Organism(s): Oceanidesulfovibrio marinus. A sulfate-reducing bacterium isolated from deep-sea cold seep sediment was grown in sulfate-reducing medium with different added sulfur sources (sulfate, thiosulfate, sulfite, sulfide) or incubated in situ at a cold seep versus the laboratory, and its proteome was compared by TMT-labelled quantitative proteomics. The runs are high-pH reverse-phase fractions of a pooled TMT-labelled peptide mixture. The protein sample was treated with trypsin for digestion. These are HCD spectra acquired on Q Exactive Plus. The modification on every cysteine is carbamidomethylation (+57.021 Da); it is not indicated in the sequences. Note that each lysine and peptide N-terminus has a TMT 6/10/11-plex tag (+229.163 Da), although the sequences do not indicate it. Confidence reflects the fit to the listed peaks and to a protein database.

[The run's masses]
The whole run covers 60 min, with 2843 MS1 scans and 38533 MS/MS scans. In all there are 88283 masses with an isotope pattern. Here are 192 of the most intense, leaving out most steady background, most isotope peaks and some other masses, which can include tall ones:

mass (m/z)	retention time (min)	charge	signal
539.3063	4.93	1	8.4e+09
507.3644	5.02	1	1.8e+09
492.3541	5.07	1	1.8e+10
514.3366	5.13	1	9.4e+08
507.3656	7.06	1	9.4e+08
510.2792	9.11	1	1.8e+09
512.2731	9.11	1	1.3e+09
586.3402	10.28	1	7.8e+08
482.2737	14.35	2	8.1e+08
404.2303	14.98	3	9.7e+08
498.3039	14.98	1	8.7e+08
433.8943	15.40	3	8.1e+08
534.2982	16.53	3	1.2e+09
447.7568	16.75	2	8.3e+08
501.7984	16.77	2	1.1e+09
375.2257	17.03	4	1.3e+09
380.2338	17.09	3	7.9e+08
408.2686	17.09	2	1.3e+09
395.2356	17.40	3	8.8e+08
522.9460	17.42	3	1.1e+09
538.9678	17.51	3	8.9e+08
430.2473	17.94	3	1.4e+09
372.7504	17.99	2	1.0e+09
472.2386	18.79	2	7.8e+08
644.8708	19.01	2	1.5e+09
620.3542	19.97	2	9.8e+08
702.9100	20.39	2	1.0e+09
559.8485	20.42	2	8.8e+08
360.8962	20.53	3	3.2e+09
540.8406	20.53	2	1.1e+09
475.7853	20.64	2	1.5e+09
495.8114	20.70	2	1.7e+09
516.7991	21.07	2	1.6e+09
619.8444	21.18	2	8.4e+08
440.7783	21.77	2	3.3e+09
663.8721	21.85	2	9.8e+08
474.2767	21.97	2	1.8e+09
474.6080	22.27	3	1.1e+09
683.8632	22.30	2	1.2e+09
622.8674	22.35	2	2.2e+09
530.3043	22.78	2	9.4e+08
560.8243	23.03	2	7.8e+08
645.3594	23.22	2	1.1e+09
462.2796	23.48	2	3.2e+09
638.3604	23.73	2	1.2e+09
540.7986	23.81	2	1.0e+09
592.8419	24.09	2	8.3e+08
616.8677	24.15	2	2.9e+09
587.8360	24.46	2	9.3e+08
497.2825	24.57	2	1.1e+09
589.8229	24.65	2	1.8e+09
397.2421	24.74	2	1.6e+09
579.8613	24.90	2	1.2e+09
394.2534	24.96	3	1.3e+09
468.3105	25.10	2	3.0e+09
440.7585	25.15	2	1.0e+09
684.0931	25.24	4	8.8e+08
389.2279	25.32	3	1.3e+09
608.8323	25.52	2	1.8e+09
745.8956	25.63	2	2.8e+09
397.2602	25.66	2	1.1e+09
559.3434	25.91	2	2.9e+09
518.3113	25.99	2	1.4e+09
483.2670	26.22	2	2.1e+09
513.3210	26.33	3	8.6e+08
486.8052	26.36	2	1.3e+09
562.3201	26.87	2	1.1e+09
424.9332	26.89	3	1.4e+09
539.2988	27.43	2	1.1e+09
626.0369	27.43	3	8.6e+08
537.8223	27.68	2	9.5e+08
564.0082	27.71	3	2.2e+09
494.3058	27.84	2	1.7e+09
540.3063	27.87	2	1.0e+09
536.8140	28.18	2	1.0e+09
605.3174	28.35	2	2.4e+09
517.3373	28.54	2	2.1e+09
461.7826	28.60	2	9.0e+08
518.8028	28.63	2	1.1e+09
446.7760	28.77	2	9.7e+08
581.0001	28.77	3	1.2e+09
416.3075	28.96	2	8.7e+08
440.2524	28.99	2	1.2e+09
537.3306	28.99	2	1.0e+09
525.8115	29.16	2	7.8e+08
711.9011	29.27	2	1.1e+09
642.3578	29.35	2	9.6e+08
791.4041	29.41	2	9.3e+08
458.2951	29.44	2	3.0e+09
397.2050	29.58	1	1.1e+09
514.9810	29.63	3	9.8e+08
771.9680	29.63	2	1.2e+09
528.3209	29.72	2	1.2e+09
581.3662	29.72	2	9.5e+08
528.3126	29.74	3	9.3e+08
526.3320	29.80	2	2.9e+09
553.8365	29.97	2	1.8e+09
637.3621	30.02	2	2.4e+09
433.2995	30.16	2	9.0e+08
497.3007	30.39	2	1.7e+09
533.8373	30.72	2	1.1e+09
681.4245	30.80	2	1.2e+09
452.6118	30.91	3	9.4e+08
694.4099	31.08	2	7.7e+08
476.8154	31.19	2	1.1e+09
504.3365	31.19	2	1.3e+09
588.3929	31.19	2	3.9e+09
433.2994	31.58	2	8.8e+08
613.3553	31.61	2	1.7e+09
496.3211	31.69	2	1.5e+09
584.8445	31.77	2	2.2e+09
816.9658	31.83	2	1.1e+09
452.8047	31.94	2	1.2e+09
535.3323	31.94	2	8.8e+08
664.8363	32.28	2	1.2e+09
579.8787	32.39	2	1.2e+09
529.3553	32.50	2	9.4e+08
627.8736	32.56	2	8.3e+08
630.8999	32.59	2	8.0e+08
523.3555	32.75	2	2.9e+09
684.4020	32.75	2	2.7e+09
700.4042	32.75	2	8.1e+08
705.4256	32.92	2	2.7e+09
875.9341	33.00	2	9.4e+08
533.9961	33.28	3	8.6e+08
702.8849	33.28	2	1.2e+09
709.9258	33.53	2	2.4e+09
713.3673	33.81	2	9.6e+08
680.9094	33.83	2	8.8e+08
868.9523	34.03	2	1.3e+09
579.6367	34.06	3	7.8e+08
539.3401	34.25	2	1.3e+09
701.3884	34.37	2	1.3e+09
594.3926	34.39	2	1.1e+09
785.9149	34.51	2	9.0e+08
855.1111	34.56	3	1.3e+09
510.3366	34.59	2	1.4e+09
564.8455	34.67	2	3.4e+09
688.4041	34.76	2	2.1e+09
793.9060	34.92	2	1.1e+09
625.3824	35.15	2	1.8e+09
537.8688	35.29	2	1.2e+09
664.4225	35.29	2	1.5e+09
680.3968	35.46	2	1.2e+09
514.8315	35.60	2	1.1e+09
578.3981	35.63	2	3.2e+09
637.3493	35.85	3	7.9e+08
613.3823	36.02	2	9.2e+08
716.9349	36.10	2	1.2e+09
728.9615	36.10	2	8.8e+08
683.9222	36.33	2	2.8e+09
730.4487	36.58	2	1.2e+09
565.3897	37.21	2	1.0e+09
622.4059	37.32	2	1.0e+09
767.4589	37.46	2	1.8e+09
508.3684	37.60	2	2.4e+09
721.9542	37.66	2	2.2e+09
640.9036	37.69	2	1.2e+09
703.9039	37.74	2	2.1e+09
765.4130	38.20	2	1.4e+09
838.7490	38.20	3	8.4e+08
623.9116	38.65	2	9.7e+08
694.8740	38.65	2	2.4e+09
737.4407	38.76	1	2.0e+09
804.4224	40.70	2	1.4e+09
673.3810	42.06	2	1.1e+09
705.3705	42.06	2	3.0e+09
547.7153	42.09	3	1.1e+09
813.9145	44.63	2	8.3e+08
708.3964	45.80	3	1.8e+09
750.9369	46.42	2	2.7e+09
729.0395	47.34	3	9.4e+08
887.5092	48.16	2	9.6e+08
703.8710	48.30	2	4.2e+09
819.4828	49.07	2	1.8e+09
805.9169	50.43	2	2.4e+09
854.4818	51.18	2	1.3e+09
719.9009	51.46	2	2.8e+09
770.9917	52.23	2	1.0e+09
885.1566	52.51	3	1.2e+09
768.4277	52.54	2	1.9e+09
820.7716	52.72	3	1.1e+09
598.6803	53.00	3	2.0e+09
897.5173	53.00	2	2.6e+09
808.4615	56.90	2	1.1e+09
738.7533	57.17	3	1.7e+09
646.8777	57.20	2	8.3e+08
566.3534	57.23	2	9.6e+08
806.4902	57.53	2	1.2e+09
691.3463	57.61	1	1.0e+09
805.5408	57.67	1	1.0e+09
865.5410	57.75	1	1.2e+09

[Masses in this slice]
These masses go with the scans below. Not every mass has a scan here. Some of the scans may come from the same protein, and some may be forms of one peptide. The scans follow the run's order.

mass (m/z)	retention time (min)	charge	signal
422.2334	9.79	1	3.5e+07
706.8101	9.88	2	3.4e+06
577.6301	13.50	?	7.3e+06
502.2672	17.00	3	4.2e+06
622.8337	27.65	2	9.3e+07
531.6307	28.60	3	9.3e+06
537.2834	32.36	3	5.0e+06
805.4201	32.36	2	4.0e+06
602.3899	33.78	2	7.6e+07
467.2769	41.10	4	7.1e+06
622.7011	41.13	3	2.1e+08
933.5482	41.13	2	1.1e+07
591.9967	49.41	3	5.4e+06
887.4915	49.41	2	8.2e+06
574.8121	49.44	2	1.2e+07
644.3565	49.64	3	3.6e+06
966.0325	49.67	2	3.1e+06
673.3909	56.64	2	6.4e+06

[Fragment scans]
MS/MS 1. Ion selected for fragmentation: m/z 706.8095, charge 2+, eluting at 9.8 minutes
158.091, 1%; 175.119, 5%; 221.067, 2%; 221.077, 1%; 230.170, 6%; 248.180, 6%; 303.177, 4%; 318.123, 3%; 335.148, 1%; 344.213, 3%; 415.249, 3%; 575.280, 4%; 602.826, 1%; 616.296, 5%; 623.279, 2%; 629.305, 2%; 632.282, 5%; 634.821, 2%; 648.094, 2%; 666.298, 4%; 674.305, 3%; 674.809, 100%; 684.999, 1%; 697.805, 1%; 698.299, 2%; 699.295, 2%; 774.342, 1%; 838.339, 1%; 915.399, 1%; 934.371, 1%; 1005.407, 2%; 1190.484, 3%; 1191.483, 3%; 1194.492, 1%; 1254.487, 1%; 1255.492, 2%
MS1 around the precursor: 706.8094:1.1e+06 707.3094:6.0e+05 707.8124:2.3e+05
Leading candidate: NACPM[+15.9949]CVCR
Match probability: 90%
Peak identities:
| m/z | ion |
|---|---|
| 158.091 | y1-NH3 |
| 175.119 | y1 |
| 230.170 | intact tag |
| 318.123 | y2-NH3 |
| 335.148 | y2 |
| 344.213 | b1 |
| 415.249 | b2 |
| 575.280 | b3 |
| 674.809 | parent-CH4SO 2+ |
| 697.805 | parent-H2O 2+ |
| 698.299 | parent-NH3 2+ |
| 774.342 | y6-CH4SO |
| 838.339 | y6 |
| 915.399 | b6-CH4SO |
| 934.371 | y7-CH4SO |
| 1005.407 | y8-CH4SO |

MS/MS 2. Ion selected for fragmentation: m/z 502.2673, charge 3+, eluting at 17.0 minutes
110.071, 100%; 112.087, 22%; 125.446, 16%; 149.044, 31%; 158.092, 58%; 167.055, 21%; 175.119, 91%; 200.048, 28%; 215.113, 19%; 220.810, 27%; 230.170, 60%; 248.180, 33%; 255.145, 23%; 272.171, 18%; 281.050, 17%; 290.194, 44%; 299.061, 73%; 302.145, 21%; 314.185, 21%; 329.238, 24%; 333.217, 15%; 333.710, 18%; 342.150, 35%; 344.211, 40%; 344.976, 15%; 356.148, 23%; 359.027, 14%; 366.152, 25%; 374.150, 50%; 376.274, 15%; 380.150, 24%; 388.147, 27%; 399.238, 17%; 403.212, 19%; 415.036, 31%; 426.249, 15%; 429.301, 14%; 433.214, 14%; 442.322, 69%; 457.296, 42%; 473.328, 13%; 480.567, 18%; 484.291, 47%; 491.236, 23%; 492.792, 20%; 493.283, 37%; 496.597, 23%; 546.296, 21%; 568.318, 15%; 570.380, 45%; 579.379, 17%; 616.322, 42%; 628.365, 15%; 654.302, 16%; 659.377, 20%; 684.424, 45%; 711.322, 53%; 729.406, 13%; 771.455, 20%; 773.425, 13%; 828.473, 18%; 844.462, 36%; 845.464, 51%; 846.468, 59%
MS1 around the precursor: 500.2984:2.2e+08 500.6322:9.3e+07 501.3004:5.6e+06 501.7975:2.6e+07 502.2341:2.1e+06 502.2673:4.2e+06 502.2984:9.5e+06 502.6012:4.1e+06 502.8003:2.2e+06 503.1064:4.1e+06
Leading candidate: VLHSQGYGVCR
Match probability: 99%
Peak identities:
| m/z | ion |
|---|---|
| 110.071 | imm(H) |
| 112.087 | imm(R-NH3) |
| 158.092 | y1-NH3 |
| 175.119 | y1 |
| 230.170 | intact tag |
| 290.194 | b3 2+ |
| 329.238 | b1 |
| 333.710 | b4 2+ |
| 426.249 | b6 2+ |
| 442.322 | b2 |
| 491.236 | y4 |
| 579.379 | b3 |
| 654.302 | y5 |
| 711.322 | y6 |

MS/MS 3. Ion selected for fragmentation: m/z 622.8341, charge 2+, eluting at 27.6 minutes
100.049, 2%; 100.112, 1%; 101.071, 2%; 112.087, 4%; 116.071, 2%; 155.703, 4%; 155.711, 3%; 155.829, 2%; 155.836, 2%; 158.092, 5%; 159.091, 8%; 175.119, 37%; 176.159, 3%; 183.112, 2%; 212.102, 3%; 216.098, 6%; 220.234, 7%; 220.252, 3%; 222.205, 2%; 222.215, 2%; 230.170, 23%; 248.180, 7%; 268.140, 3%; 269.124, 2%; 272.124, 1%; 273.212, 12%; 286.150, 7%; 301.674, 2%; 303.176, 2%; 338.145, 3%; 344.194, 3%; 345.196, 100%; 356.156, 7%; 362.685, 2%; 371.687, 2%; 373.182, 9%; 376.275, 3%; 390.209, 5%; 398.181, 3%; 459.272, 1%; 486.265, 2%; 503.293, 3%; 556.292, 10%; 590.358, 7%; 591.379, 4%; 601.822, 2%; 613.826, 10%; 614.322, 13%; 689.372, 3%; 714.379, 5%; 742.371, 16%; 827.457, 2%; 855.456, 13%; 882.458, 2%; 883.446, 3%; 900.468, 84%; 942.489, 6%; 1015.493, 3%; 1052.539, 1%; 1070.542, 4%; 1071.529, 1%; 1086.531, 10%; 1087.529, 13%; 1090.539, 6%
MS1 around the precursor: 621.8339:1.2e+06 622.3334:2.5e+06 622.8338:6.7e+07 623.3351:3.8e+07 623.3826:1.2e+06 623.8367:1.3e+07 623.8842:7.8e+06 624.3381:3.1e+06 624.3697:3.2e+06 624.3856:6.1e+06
Leading candidate: DPNWLSQR
Match probability: 99%
Peak identities:
| m/z | ion |
|---|---|
| 101.071 | imm(Q) |
| 112.087 | imm(R-NH3) |
| 158.092 | y1-NH3 |
| 159.091 | imm(W) |
| 175.119 | y1 |
| 212.102 | int(PN) |
| 216.098 | int(SQ) |
| 230.170 | intact tag |
| 286.150 | y2-NH3 |
| 303.176 | y2 |
| 345.196 | b1 |
| 373.182 | y3-NH3 |
| 390.209 | y3 |
| 398.181 | int(PNW) |
| 486.265 | y4-NH3 |
| 503.293 | y4 |
| 556.292 | b3 |
| 613.826 | parent-H2O 2+ |
| 614.322 | parent-NH3 2+ |
| 689.372 | y5 |
| 714.379 | a4 |
| 742.371 | b4 |
| 827.457 | a5 |
| 855.456 | b5 |
| 882.458 | y7-H2O |
| 883.446 | y7-NH3 |
| 900.468 | y7 |
| 942.489 | b6 |
| 1052.539 | b7-H2O |
| 1070.542 | b7 |

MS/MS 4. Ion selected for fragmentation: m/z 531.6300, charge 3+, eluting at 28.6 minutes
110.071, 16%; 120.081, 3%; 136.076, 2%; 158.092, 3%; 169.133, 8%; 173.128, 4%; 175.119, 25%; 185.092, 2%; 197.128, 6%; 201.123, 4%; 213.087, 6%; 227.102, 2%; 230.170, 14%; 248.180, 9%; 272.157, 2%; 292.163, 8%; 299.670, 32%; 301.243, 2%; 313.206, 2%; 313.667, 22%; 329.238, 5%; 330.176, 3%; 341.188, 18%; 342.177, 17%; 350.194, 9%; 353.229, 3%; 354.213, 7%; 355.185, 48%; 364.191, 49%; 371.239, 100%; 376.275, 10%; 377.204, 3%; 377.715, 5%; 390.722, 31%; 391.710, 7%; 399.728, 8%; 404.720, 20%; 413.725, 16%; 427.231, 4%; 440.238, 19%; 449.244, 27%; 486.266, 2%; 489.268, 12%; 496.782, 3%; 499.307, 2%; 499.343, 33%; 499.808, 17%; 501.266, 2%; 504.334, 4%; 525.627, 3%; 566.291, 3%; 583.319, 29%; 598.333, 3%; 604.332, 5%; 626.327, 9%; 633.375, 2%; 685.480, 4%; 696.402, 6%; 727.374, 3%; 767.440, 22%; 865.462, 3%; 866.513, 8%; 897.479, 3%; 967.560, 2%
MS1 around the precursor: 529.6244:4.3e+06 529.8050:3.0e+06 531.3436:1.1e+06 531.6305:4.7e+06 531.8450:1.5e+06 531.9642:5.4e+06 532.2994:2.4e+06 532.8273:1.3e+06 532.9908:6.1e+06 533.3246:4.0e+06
Leading candidate: VCHTVALPDPVR
Match probability: 99%
Peak identities:
| m/z | ion |
|---|---|
| 110.071 | imm(H) |
| 158.092 | y1-NH3 |
| 169.133 | int(PV-CO) |
| 173.128 | int(TV-CO) |
| 175.119 | y1 |
| 185.092 | int(PD-CO) |
| 197.128 | int(PV) |
| 201.123 | int(TV) |
| 213.087 | int(PD) |
| 230.170 | intact tag |
| 272.157 | int(TVA) |
| 292.163 | y5 2+ |
| 301.243 | a1 |
| 313.667 | b3 2+ |
| 329.238 | b1 |
| 353.229 | y3-H2O |
| 354.213 | y3-NH3 |
| 355.185 | b4-H2O 2+ |
| 364.191 | b4 2+ |
| 371.239 | y3 |
| 404.720 | b5-H2O 2+ |
| 413.725 | b5 2+ |
| 440.238 | b6-H2O 2+ |
| 449.244 | b6 2+ |
| 486.266 | y4 |
| 489.268 | b2 |
| 496.782 | b7-H2O 2+ |
| 525.627 | parent-H2O 3+ |
| 566.291 | y5-NH3 |
| 583.319 | y5 |
| 598.333 | a3 |
| 626.327 | b3 |
| 696.402 | y6 |
| 727.374 | b4 |
| 767.440 | y7 |
| 866.513 | y8 |
| 897.479 | b6 |
| 967.560 | y9 |

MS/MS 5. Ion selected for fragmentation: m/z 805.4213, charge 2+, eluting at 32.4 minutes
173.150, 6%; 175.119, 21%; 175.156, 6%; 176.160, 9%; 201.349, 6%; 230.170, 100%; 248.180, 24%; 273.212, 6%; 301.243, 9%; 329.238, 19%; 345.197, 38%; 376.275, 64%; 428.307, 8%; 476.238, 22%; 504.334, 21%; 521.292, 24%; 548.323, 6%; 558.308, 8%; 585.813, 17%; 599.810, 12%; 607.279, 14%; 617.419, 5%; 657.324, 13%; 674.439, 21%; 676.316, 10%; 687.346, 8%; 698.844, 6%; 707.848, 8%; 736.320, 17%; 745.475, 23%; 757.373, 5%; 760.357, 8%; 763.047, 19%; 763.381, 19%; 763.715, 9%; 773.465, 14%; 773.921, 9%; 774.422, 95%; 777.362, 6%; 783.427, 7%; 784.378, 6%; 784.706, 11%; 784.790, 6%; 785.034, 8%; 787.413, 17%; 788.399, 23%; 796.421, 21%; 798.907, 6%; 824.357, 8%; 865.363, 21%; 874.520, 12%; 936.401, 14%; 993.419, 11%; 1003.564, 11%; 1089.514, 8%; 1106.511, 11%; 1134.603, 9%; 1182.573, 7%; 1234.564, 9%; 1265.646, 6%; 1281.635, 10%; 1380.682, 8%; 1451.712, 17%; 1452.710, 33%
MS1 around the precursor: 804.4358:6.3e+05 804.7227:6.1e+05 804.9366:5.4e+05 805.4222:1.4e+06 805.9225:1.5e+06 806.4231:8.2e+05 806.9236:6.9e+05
Leading candidate: DMMEEAGLQK
Match probability: 99%
Peak identities:
| m/z | ion |
|---|---|
| 230.170 | intact tag |
| 345.197 | b1 |
| 376.275 | y1 |
| 476.238 | b2 |
| 504.334 | y2 |
| 607.279 | b3 |
| 617.419 | y3 |
| 674.439 | y4 |
| 736.320 | b4 |
| 745.475 | y5 |
| 796.421 | parent-H2O 2+ |
| 865.363 | b5 |
| 874.520 | y6 |
| 936.401 | b6 |
| 993.419 | b7 |
| 1003.564 | y7 |
| 1106.511 | b8 |
| 1134.603 | y8 |
| 1234.564 | b9 |
| 1265.646 | y9 |

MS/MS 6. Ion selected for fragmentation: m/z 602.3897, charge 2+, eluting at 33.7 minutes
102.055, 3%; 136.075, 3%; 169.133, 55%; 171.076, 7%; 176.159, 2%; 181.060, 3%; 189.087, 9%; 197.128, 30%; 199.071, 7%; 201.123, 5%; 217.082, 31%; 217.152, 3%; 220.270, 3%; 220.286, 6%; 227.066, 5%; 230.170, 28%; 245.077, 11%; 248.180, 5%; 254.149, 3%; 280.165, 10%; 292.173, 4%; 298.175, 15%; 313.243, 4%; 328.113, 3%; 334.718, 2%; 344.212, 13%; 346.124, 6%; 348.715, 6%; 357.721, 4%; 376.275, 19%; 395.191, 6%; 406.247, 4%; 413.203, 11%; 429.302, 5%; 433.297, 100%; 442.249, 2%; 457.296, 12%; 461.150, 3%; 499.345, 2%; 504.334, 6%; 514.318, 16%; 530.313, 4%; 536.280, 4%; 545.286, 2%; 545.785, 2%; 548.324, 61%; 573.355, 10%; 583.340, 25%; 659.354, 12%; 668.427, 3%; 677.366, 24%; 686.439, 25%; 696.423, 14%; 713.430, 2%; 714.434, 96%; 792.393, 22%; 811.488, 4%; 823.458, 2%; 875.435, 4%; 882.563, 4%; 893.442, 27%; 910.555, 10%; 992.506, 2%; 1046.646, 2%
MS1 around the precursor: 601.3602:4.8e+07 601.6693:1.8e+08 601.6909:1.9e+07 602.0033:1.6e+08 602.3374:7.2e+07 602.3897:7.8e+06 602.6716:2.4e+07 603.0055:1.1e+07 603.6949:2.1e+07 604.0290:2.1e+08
Leading candidate: no confident match
Seems to contain ions of: NIGSLPVTDEDGK (3+), giving y1 376.275, y2 433.297, b2 457.296, b3 514.318, y3 548.324, y4 677.366, b5 714.434, y5 792.393, b6 811.488, y6 893.442, b7 910.555, y7 992.506

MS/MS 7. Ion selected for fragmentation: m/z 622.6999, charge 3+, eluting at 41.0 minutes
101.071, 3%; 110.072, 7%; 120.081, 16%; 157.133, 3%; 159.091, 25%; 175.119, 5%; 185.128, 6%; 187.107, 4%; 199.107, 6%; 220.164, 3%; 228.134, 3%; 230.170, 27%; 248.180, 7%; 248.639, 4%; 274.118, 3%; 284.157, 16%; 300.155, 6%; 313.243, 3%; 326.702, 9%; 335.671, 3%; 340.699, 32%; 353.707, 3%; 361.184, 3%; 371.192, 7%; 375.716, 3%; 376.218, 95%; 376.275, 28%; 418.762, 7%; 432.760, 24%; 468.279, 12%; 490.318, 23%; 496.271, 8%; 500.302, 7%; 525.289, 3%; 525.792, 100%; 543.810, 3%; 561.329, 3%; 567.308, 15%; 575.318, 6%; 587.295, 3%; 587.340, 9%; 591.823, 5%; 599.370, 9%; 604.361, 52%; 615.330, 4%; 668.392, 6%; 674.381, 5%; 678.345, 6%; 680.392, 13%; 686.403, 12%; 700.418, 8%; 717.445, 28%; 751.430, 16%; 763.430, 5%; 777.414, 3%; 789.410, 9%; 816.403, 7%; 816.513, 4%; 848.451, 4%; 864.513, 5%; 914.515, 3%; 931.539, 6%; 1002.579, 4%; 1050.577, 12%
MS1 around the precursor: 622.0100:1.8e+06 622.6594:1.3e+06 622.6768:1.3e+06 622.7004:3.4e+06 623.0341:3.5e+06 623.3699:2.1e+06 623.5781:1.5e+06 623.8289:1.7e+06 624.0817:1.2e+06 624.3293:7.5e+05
Leading candidate: EHALALADVLNNK
Match probability: 99%
Peak identities:
| m/z | ion |
|---|---|
| 110.072 | imm(H) |
| 157.133 | int(AL-CO) |
| 185.128 | int(AL) |
| 228.134 | int(LN) |
| 230.170 | intact tag |
| 248.639 | b2 2+ |
| 284.157 | b3 2+ |
| 300.155 | int(LAD) |
| 340.699 | b4 2+ |
| 371.192 | int(ALAD) |
| 376.218 | b5 2+ |
| 376.275 | y1 |
| 432.760 | b6 2+ |
| 468.279 | b7 2+ |
| 490.318 | y2 |
| 496.271 | b2 |
| 525.792 | b8 2+ |
| 567.308 | b3 |
| 587.340 | y3-NH3 |
| 604.361 | y3 |
| 680.392 | b4 |
| 700.418 | y4-NH3 |
| 717.445 | y4 |
| 751.430 | b5 |
| 816.513 | y5 |
| 864.513 | b6 |
| 914.515 | y6-NH3 |
| 931.539 | y6 |
| 1002.579 | y7 |
| 1050.577 | b8 |
Probable second peptide in the scan: NQDTQFIDVTLGER (3+), giving y1 175.119, y3 361.184, y5 575.318, b3 587.295, y6 674.381, y7 789.410, b5 816.403

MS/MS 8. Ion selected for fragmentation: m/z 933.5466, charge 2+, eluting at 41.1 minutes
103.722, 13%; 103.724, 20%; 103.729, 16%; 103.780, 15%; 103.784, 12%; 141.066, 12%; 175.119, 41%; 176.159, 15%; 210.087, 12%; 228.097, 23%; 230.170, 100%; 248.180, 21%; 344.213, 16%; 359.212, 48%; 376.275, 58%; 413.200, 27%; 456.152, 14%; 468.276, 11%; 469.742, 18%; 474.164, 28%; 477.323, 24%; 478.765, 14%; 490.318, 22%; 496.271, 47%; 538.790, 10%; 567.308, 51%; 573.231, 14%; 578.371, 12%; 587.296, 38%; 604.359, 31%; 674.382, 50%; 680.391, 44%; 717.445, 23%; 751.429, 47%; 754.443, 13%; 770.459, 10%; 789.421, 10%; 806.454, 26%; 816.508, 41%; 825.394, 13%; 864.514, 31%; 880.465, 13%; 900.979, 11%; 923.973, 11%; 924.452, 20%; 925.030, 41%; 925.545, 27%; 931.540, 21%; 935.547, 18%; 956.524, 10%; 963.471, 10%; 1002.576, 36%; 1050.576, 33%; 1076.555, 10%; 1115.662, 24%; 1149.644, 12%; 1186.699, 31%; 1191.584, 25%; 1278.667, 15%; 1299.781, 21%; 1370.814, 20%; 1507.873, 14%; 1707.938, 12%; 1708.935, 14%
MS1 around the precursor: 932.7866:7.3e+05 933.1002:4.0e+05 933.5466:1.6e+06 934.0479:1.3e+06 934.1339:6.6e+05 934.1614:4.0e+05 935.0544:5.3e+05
The same neutral mass as scan 7, at another charge and at about the same time. Recurring here: that scan's b8, y1, y2, y3, y4, y5, y6 and y7.
Leading candidate: EHALALADVLNNK
Match probability: 99%
Peak identities:
| m/z | ion |
|---|---|
| 230.170 | intact tag |
| 359.212 | b1 |
| 376.275 | y1 |
| 468.276 | b7 2+ |
| 490.318 | y2 |
| 496.271 | b2 |
| 567.308 | b3 |
| 604.359 | y3 |
| 680.391 | b4 |
| 717.445 | y4 |
| 751.429 | b5 |
| 754.443 | y12 2+ |
| 816.508 | y5 |
| 864.514 | b6 |
| 925.030 | parent-NH3 2+ |
| 931.540 | y6 |
| 935.547 | b7 |
| 1002.576 | y7 |
| 1050.576 | b8 |
| 1115.662 | y8 |
| 1149.644 | b9 |
| 1186.699 | y9 |
| 1299.781 | y10 |
| 1370.814 | y11 |
| 1507.873 | y12 |
Probable second peptide in the scan: NQDTQFIDVTLGER (2+), giving y1 175.119, b3 587.296, y6 674.382, b6 963.471, b7 1076.555, b8 1191.584, y11 1278.667

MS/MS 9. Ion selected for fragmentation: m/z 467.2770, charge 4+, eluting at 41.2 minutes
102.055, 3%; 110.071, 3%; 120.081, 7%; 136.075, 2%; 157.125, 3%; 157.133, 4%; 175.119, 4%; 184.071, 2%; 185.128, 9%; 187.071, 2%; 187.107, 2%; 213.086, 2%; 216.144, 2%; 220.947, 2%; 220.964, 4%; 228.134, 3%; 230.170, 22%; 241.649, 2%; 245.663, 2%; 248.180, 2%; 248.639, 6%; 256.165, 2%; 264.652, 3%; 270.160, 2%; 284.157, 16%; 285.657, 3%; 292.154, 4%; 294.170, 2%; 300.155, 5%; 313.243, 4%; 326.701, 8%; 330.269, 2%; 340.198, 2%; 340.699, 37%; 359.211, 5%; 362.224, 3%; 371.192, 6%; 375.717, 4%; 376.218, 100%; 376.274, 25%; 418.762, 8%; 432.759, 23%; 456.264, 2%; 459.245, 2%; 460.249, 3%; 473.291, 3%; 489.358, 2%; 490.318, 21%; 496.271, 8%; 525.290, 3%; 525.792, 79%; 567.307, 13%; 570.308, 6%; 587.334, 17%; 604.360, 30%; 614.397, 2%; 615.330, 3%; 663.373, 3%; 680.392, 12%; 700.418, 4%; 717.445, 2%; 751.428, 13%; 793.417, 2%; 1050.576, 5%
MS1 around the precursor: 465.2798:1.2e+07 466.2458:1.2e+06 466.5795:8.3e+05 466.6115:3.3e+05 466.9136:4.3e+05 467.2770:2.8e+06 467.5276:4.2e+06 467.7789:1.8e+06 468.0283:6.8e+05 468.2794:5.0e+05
Same neutral mass as scan 8, in a different charge state and at about the same time. The peaks in common include that scan's b3, b4, b5, b8, y1, y2, y3 and y4.
Leading candidate: EHALALADVLNNK
Match probability: 99%
Peak identities:
| m/z | ion |
|---|---|
| 102.055 | imm(E) |
| 110.071 | imm(H) |
| 157.133 | int(AL-CO) |
| 185.128 | int(AL) |
| 187.071 | int(AD) |
| 228.134 | int(LN) |
| 230.170 | intact tag |
| 245.663 | y2 2+ |
| 248.639 | b2 2+ |
| 256.165 | int(ALA) |
| 284.157 | b3 2+ |
| 294.170 | y3-NH3 2+ |
| 300.155 | int(LAD) |
| 340.699 | b4 2+ |
| 359.211 | b1 |
| 371.192 | int(ALAD) |
| 376.218 | b5 2+ |
| 376.274 | y1 |
| 432.759 | b6 2+ |
| 473.291 | y2-NH3 |
| 490.318 | y2 |
| 496.271 | b2 |
| 525.792 | b8 2+ |
| 567.307 | b3 |
| 587.334 | y3-NH3 |
| 604.360 | y3 |
| 680.392 | b4 |
| 700.418 | y4-NH3 |
| 717.445 | y4 |
| 751.428 | b5 |
| 1050.576 | b8 |

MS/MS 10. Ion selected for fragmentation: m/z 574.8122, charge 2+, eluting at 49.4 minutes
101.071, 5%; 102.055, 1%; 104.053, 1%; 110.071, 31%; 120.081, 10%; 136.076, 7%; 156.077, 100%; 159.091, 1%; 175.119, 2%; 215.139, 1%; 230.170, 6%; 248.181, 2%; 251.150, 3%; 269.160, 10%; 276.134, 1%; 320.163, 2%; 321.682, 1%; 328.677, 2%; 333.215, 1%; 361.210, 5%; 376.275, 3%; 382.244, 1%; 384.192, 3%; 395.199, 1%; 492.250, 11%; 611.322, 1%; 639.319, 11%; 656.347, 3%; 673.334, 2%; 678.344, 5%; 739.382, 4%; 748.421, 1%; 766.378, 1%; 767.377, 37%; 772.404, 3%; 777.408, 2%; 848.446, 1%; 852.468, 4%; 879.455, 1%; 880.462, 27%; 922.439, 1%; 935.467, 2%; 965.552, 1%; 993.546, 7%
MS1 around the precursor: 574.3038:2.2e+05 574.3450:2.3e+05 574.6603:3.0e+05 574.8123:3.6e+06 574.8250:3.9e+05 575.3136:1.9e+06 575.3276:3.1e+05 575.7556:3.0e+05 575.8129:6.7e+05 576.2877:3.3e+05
Leading candidate: MMFQLIH
Match probability: 99%
Peak identities:
| m/z | ion |
|---|---|
| 101.071 | imm(Q) |
| 104.053 | imm(M) |
| 110.071 | imm(H) |
| 120.081 | imm(F) |
| 156.077 | y1 |
| 230.170 | intact tag |
| 251.150 | y2-H2O |
| 269.160 | y2 |
| 276.134 | int(FQ) |
| 333.215 | a1 |
| 361.210 | b1 |
| 382.244 | y3 |
| 492.250 | b2 |
| 611.322 | a3 |
| 639.319 | b3 |
| 739.382 | a4 |
| 767.377 | b4 |
| 852.468 | a5 |
| 880.462 | b5 |
| 965.552 | a6 |
| 993.546 | b6 |

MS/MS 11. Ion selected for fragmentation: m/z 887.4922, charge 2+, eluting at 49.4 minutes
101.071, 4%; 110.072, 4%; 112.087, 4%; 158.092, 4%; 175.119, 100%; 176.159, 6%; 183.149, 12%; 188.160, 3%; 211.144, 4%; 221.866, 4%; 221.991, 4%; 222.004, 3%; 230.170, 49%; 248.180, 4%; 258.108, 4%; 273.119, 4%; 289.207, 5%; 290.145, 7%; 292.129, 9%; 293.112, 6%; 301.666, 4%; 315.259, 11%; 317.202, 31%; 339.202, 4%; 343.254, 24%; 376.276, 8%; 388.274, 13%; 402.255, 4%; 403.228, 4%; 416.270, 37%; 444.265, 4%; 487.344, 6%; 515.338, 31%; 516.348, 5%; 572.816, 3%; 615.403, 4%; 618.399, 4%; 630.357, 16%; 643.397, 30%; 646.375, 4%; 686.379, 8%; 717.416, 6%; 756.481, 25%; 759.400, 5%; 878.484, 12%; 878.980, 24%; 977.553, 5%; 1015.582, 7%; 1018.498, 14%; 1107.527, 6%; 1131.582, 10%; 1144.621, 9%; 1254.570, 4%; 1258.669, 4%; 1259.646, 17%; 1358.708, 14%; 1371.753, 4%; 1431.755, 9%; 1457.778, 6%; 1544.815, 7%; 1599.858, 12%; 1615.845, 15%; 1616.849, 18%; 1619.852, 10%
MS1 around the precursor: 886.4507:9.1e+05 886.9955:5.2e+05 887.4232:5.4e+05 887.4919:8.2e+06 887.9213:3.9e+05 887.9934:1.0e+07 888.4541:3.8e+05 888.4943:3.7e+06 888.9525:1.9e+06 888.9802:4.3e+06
Leading candidate: SVVQLMQENLIDR
Match probability: 99%
Peak identities:
| m/z | ion |
|---|---|
| 101.071 | imm(Q) |
| 112.087 | imm(R-NH3) |
| 158.092 | y1-NH3 |
| 175.119 | y1 |
| 230.170 | intact tag |
| 258.108 | int(QE) |
| 273.119 | y2-NH3 |
| 289.207 | a1 |
| 290.145 | y2 |
| 317.202 | b1 |
| 388.274 | a2 |
| 403.228 | y3 |
| 416.270 | b2 |
| 487.344 | a3 |
| 515.338 | b3 |
| 615.403 | a4 |
| 630.357 | y5 |
| 643.397 | b4 |
| 756.481 | b5 |
| 759.400 | y6 |
| 878.484 | parent-H2O 2+ |
| 878.980 | parent-NH3 2+ |
| 1015.582 | b7 |
| 1018.498 | y8 |
| 1131.582 | y9 |
| 1144.621 | b8 |
| 1258.669 | b9 |
| 1259.646 | y10 |
| 1358.708 | y11 |
| 1371.753 | b10 |
| 1457.778 | y12 |
| 1599.858 | b12 |

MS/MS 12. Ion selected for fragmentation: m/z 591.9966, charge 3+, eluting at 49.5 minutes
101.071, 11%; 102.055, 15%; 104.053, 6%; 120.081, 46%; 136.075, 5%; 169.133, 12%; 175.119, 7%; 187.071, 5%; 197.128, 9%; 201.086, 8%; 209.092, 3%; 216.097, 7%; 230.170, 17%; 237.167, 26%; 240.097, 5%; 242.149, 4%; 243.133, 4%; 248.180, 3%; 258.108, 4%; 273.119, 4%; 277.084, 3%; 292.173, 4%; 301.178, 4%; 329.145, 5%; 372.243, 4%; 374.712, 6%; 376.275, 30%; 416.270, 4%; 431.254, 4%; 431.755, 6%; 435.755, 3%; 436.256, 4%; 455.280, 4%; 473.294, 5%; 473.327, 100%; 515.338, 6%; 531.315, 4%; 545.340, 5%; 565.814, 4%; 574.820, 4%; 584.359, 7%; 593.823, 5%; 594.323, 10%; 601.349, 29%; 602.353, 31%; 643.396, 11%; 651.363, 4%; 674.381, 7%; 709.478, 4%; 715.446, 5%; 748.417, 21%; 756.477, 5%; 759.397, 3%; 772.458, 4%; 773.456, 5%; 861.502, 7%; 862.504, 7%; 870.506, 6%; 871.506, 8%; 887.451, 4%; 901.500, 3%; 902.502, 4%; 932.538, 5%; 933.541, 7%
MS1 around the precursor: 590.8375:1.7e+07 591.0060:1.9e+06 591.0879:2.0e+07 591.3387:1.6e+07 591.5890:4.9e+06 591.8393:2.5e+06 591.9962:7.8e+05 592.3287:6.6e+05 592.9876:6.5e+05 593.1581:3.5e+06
The same neutral mass as scan 11, at another charge and at about the same time. Recurring here: that scan's b2, b3, b4, b5, y1 and y6.
Leading candidate: SVVQLMQENLIDR
Match probability: 90%
Peak identities:
| m/z | ion |
|---|---|
| 101.071 | imm(Q) |
| 102.055 | imm(E) |
| 104.053 | imm(M) |
| 175.119 | y1 |
| 230.170 | intact tag |
| 273.119 | y2-NH3 |
| 416.270 | b2 |
| 515.338 | b3 |
| 643.396 | b4 |
| 756.477 | b5 |
| 759.397 | y6 |
| 887.451 | y7 |
Probable second peptide in the scan: AATQFLANTGLAEQLEPK (4+), giving b2 372.243, y1 376.275, b3 473.294, y2 473.327, b4 601.349, b5 748.417, b6 861.502, b7 932.538

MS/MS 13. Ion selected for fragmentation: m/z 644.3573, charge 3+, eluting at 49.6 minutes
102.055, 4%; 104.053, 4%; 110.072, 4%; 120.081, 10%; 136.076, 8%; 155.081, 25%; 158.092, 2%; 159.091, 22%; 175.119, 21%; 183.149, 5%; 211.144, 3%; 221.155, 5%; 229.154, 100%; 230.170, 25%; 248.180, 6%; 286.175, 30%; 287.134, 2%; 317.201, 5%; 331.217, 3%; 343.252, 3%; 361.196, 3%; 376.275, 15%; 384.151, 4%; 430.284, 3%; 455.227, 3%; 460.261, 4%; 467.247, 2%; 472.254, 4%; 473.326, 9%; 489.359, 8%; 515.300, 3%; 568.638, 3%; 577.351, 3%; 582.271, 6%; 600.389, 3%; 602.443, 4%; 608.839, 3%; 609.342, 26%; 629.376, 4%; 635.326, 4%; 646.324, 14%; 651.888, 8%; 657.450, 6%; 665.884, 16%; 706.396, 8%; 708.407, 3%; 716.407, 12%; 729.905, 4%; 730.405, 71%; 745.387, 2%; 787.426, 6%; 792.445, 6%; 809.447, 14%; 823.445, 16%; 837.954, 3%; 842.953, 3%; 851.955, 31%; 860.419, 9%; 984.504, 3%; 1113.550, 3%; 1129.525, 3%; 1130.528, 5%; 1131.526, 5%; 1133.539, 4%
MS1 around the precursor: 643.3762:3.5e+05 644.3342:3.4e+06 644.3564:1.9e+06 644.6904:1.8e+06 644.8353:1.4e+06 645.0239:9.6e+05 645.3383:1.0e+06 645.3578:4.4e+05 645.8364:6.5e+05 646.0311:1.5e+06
Leading candidate: TEADVDKLEWGPL
Match probability: 99%
Peak identities:
| m/z | ion |
|---|---|
| 102.055 | imm(E) |
| 155.081 | int(GP) |
| 159.091 | imm(W) |
| 211.144 | y2-H2O |
| 229.154 | y2 |
| 230.170 | intact tag |
| 286.175 | y3 |
| 331.217 | b1 |
| 460.261 | b2 |
| 472.254 | y4 |
| 600.389 | int(KLE) |
| 609.342 | b7 2+ |
| 646.324 | b4 |
| 665.884 | b8 2+ |
| 730.405 | b9 2+ |
| 745.387 | b5 |
| 823.445 | b10 2+ |
| 842.953 | b11-H2O 2+ |
| 851.955 | b11 2+ |
| 860.419 | b6 |

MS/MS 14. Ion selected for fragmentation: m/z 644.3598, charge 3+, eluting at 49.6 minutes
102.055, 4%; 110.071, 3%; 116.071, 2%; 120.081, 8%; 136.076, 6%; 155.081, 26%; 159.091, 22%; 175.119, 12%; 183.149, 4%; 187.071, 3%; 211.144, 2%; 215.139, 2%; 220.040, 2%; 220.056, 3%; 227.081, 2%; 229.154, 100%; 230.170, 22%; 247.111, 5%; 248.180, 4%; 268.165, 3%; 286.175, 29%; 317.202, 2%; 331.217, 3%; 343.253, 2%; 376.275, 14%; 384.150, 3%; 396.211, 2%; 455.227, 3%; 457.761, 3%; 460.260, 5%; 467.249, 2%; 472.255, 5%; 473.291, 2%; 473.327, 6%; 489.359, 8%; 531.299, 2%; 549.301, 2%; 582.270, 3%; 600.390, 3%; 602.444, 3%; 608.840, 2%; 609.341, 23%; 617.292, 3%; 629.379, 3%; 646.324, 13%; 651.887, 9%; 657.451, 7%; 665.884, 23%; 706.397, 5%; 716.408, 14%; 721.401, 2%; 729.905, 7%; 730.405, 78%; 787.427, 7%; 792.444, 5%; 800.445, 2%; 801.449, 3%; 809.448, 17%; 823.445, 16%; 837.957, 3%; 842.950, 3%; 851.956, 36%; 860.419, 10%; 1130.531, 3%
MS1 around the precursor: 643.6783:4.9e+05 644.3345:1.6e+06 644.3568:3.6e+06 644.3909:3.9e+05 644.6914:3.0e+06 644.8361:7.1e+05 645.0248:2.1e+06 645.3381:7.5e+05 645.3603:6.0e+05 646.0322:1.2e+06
The same precursor as scan 13 and at about the same time. Shared peaks include scan 13's b7 2+, b8 2+, b9 2+, b10 2+, b11 2+, y2, y3 and y4.
Leading candidate: TEADVDKLEWGPL
Match probability: 99%
Peak identities:
| m/z | ion |
|---|---|
| 102.055 | imm(E) |
| 155.081 | int(GP) |
| 159.091 | imm(W) |
| 187.071 | int(AD) |
| 211.144 | y2-H2O |
| 229.154 | y2 |
| 230.170 | intact tag |
| 268.165 | y3-H2O |
| 286.175 | y3 |
| 331.217 | b1 |
| 460.260 | b2 |
| 472.255 | y4 |
| 473.291 | int(DK) |
| 531.299 | b3 |
| 600.390 | int(KLE) |
| 609.341 | b7 2+ |
| 646.324 | b4 |
| 665.884 | b8 2+ |
| 721.401 | b9-H2O 2+ |
| 730.405 | b9 2+ |
| 823.445 | b10 2+ |
| 842.950 | b11-H2O 2+ |
| 851.956 | b11 2+ |
| 860.419 | b6 |

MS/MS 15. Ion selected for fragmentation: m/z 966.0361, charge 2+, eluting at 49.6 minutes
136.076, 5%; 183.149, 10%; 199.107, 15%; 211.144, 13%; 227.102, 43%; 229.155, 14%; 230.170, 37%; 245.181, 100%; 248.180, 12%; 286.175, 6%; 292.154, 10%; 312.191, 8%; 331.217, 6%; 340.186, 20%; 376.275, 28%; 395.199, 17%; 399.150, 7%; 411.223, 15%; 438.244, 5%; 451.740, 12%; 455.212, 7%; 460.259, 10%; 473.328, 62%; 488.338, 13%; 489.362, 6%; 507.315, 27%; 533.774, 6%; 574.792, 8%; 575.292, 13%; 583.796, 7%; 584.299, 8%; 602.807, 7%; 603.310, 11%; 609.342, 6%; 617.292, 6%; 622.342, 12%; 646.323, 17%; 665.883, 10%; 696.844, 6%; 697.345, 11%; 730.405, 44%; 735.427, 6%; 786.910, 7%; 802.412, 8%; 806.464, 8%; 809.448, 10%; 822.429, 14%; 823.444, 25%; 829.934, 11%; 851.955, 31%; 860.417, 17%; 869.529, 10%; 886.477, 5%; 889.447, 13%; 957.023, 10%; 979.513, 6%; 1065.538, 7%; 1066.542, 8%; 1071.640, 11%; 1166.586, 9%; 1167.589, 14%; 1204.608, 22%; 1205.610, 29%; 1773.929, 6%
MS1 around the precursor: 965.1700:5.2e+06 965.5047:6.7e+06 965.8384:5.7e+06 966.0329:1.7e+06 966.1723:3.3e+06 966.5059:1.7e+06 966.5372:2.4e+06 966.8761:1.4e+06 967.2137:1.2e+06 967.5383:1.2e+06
The same neutral mass as scan 14, in a different charge state and at about the same time. Recurring here: that scan's b6, b7 2+, b8 2+, b9 2+, b10 2+, b11 2+, y2 and y3.
Leading candidate: TEADVDKLEWGPL
Match probability: 98%
Peak identities:
| m/z | ion |
|---|---|
| 211.144 | y2-H2O |
| 229.155 | y2 |
| 230.170 | intact tag |
| 286.175 | y3 |
| 331.217 | b1 |
| 460.259 | b2 |
| 609.342 | b7 2+ |
| 646.323 | b4 |
| 665.883 | b8 2+ |
| 730.405 | b9 2+ |
| 823.444 | b10 2+ |
| 851.955 | b11 2+ |
| 860.417 | b6 |
| 957.023 | parent-H2O 2+ |
| 1071.640 | y7 |

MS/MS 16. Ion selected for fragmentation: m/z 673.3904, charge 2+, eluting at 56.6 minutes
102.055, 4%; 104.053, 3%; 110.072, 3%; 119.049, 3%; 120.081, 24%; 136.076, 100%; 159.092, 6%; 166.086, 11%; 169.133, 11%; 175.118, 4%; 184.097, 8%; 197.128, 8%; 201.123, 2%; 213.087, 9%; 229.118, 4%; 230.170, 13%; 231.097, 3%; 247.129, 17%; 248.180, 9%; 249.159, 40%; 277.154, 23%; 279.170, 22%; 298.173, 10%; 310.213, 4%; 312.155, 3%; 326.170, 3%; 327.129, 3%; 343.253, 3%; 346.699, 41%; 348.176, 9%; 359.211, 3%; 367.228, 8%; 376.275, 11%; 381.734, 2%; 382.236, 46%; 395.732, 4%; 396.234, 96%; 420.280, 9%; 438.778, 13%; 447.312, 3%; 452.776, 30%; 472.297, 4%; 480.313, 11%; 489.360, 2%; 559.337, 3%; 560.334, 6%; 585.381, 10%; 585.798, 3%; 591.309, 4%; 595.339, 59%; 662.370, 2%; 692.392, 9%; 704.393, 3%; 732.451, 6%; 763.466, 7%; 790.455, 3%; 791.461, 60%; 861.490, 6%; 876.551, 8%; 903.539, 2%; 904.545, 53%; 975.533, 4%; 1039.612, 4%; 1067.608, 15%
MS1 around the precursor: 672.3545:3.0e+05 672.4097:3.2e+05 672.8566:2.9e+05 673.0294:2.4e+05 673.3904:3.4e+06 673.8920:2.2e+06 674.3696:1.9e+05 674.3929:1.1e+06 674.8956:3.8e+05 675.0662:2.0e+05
Leading candidate: HIDPVIYLF
Match probability: 99%
Peak identities:
| m/z | ion |
|---|---|
| 110.072 | imm(H) |
| 120.081 | imm(F) |
| 136.076 | imm(Y) |
| 166.086 | y1 |
| 169.133 | int(PV-CO) |
| 197.128 | int(PV) |
| 201.123 | int(ID-CO) |
| 213.087 | int(DP) |
| 229.118 | int(ID) |
| 230.170 | intact tag |
| 249.159 | int(IY-CO) |
| 277.154 | int(IY) |
| 279.170 | y2 |
| 310.213 | int(PVI) |
| 312.155 | int(DPV) |
| 326.170 | int(IDP) |
| 346.699 | b4 2+ |
| 367.228 | b1 |
| 396.234 | b5 2+ |
| 452.776 | b6 2+ |
| 480.313 | b2 |
| 595.339 | b3 |
| 692.392 | b4 |
| 763.466 | a5 |
| 791.461 | b5 |
| 876.551 | a6 |
| 904.545 | b6 |
| 1039.612 | a7 |
| 1067.608 | b7 |

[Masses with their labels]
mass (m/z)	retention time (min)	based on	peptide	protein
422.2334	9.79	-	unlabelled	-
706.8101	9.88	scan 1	NACPM[+15.9949]CVCR	4Fe-4S dicluster domain-containing protein (A0A6P1ZAH7)
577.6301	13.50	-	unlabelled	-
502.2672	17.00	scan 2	VLHSQGYGVCR	SAM-dependent methyltransferase (A0A6P1ZI15)
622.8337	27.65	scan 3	DPNWLSQR	4Fe-4S dicluster domain-containing protein (A0A6P1ZAH7)
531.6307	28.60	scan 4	VCHTVALPDPVR	GAK system CofD-like protein (A0ABX6ND84)
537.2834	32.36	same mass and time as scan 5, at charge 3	DMMEEAGLQK	SAM-dependent methyltransferase (A0A6P1ZI15)
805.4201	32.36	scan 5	DMMEEAGLQK	SAM-dependent methyltransferase (A0A6P1ZI15)
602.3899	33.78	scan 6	unlabelled	-
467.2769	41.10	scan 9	EHALALADVLNNK	4Fe-4S dicluster domain-containing protein (A0A6P1ZAH7)
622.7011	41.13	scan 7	EHALALADVLNNK	4Fe-4S dicluster domain-containing protein (A0A6P1ZAH7)
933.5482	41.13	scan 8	EHALALADVLNNK	4Fe-4S dicluster domain-containing protein (A0A6P1ZAH7)
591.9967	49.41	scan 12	SVVQLMQENLIDR	4Fe-4S dicluster domain-containing protein (A0A6P1ZAH7)
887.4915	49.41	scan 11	SVVQLMQENLIDR	4Fe-4S dicluster domain-containing protein (A0A6P1ZAH7)
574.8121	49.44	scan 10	MMFQLIH	4Fe-4S dicluster domain-containing protein (A0A6P1ZAH7)
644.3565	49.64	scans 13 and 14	TEADVDKLEWGPL	4Fe-4S dicluster domain-containing protein (A0A6P1ZAH7)
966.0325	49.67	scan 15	TEADVDKLEWGPL	4Fe-4S dicluster domain-containing protein (A0A6P1ZAH7)
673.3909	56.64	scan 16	HIDPVIYLF	GAK system CofD-like protein (A0ABX6ND84)

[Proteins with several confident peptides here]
- Scans 1, 3, 7, 8, 9, 10, 11, 12, 13, 14 and 15: 6 peptides of 4Fe-4S dicluster domain-containing protein (DQK91_21730, A0A6P1ZAH7). These scans cover residues 40-52, 80-92, 139-151, 214-222, 231-238 and 245-251 of its 319 residues.
- Scans 2 and 5: 2 peptides of SAM-dependent methyltransferase (DQK91_11540, A0A6P1ZI15). These scans cover residues 233-243 and 300-309 of its 330 residues.
- Scans 4 and 16: 2 peptides of GAK system CofD-like protein (E8L03_06205, A0ABX6ND84). These scans cover residues 7-18 and 181-189 of its 401 residues.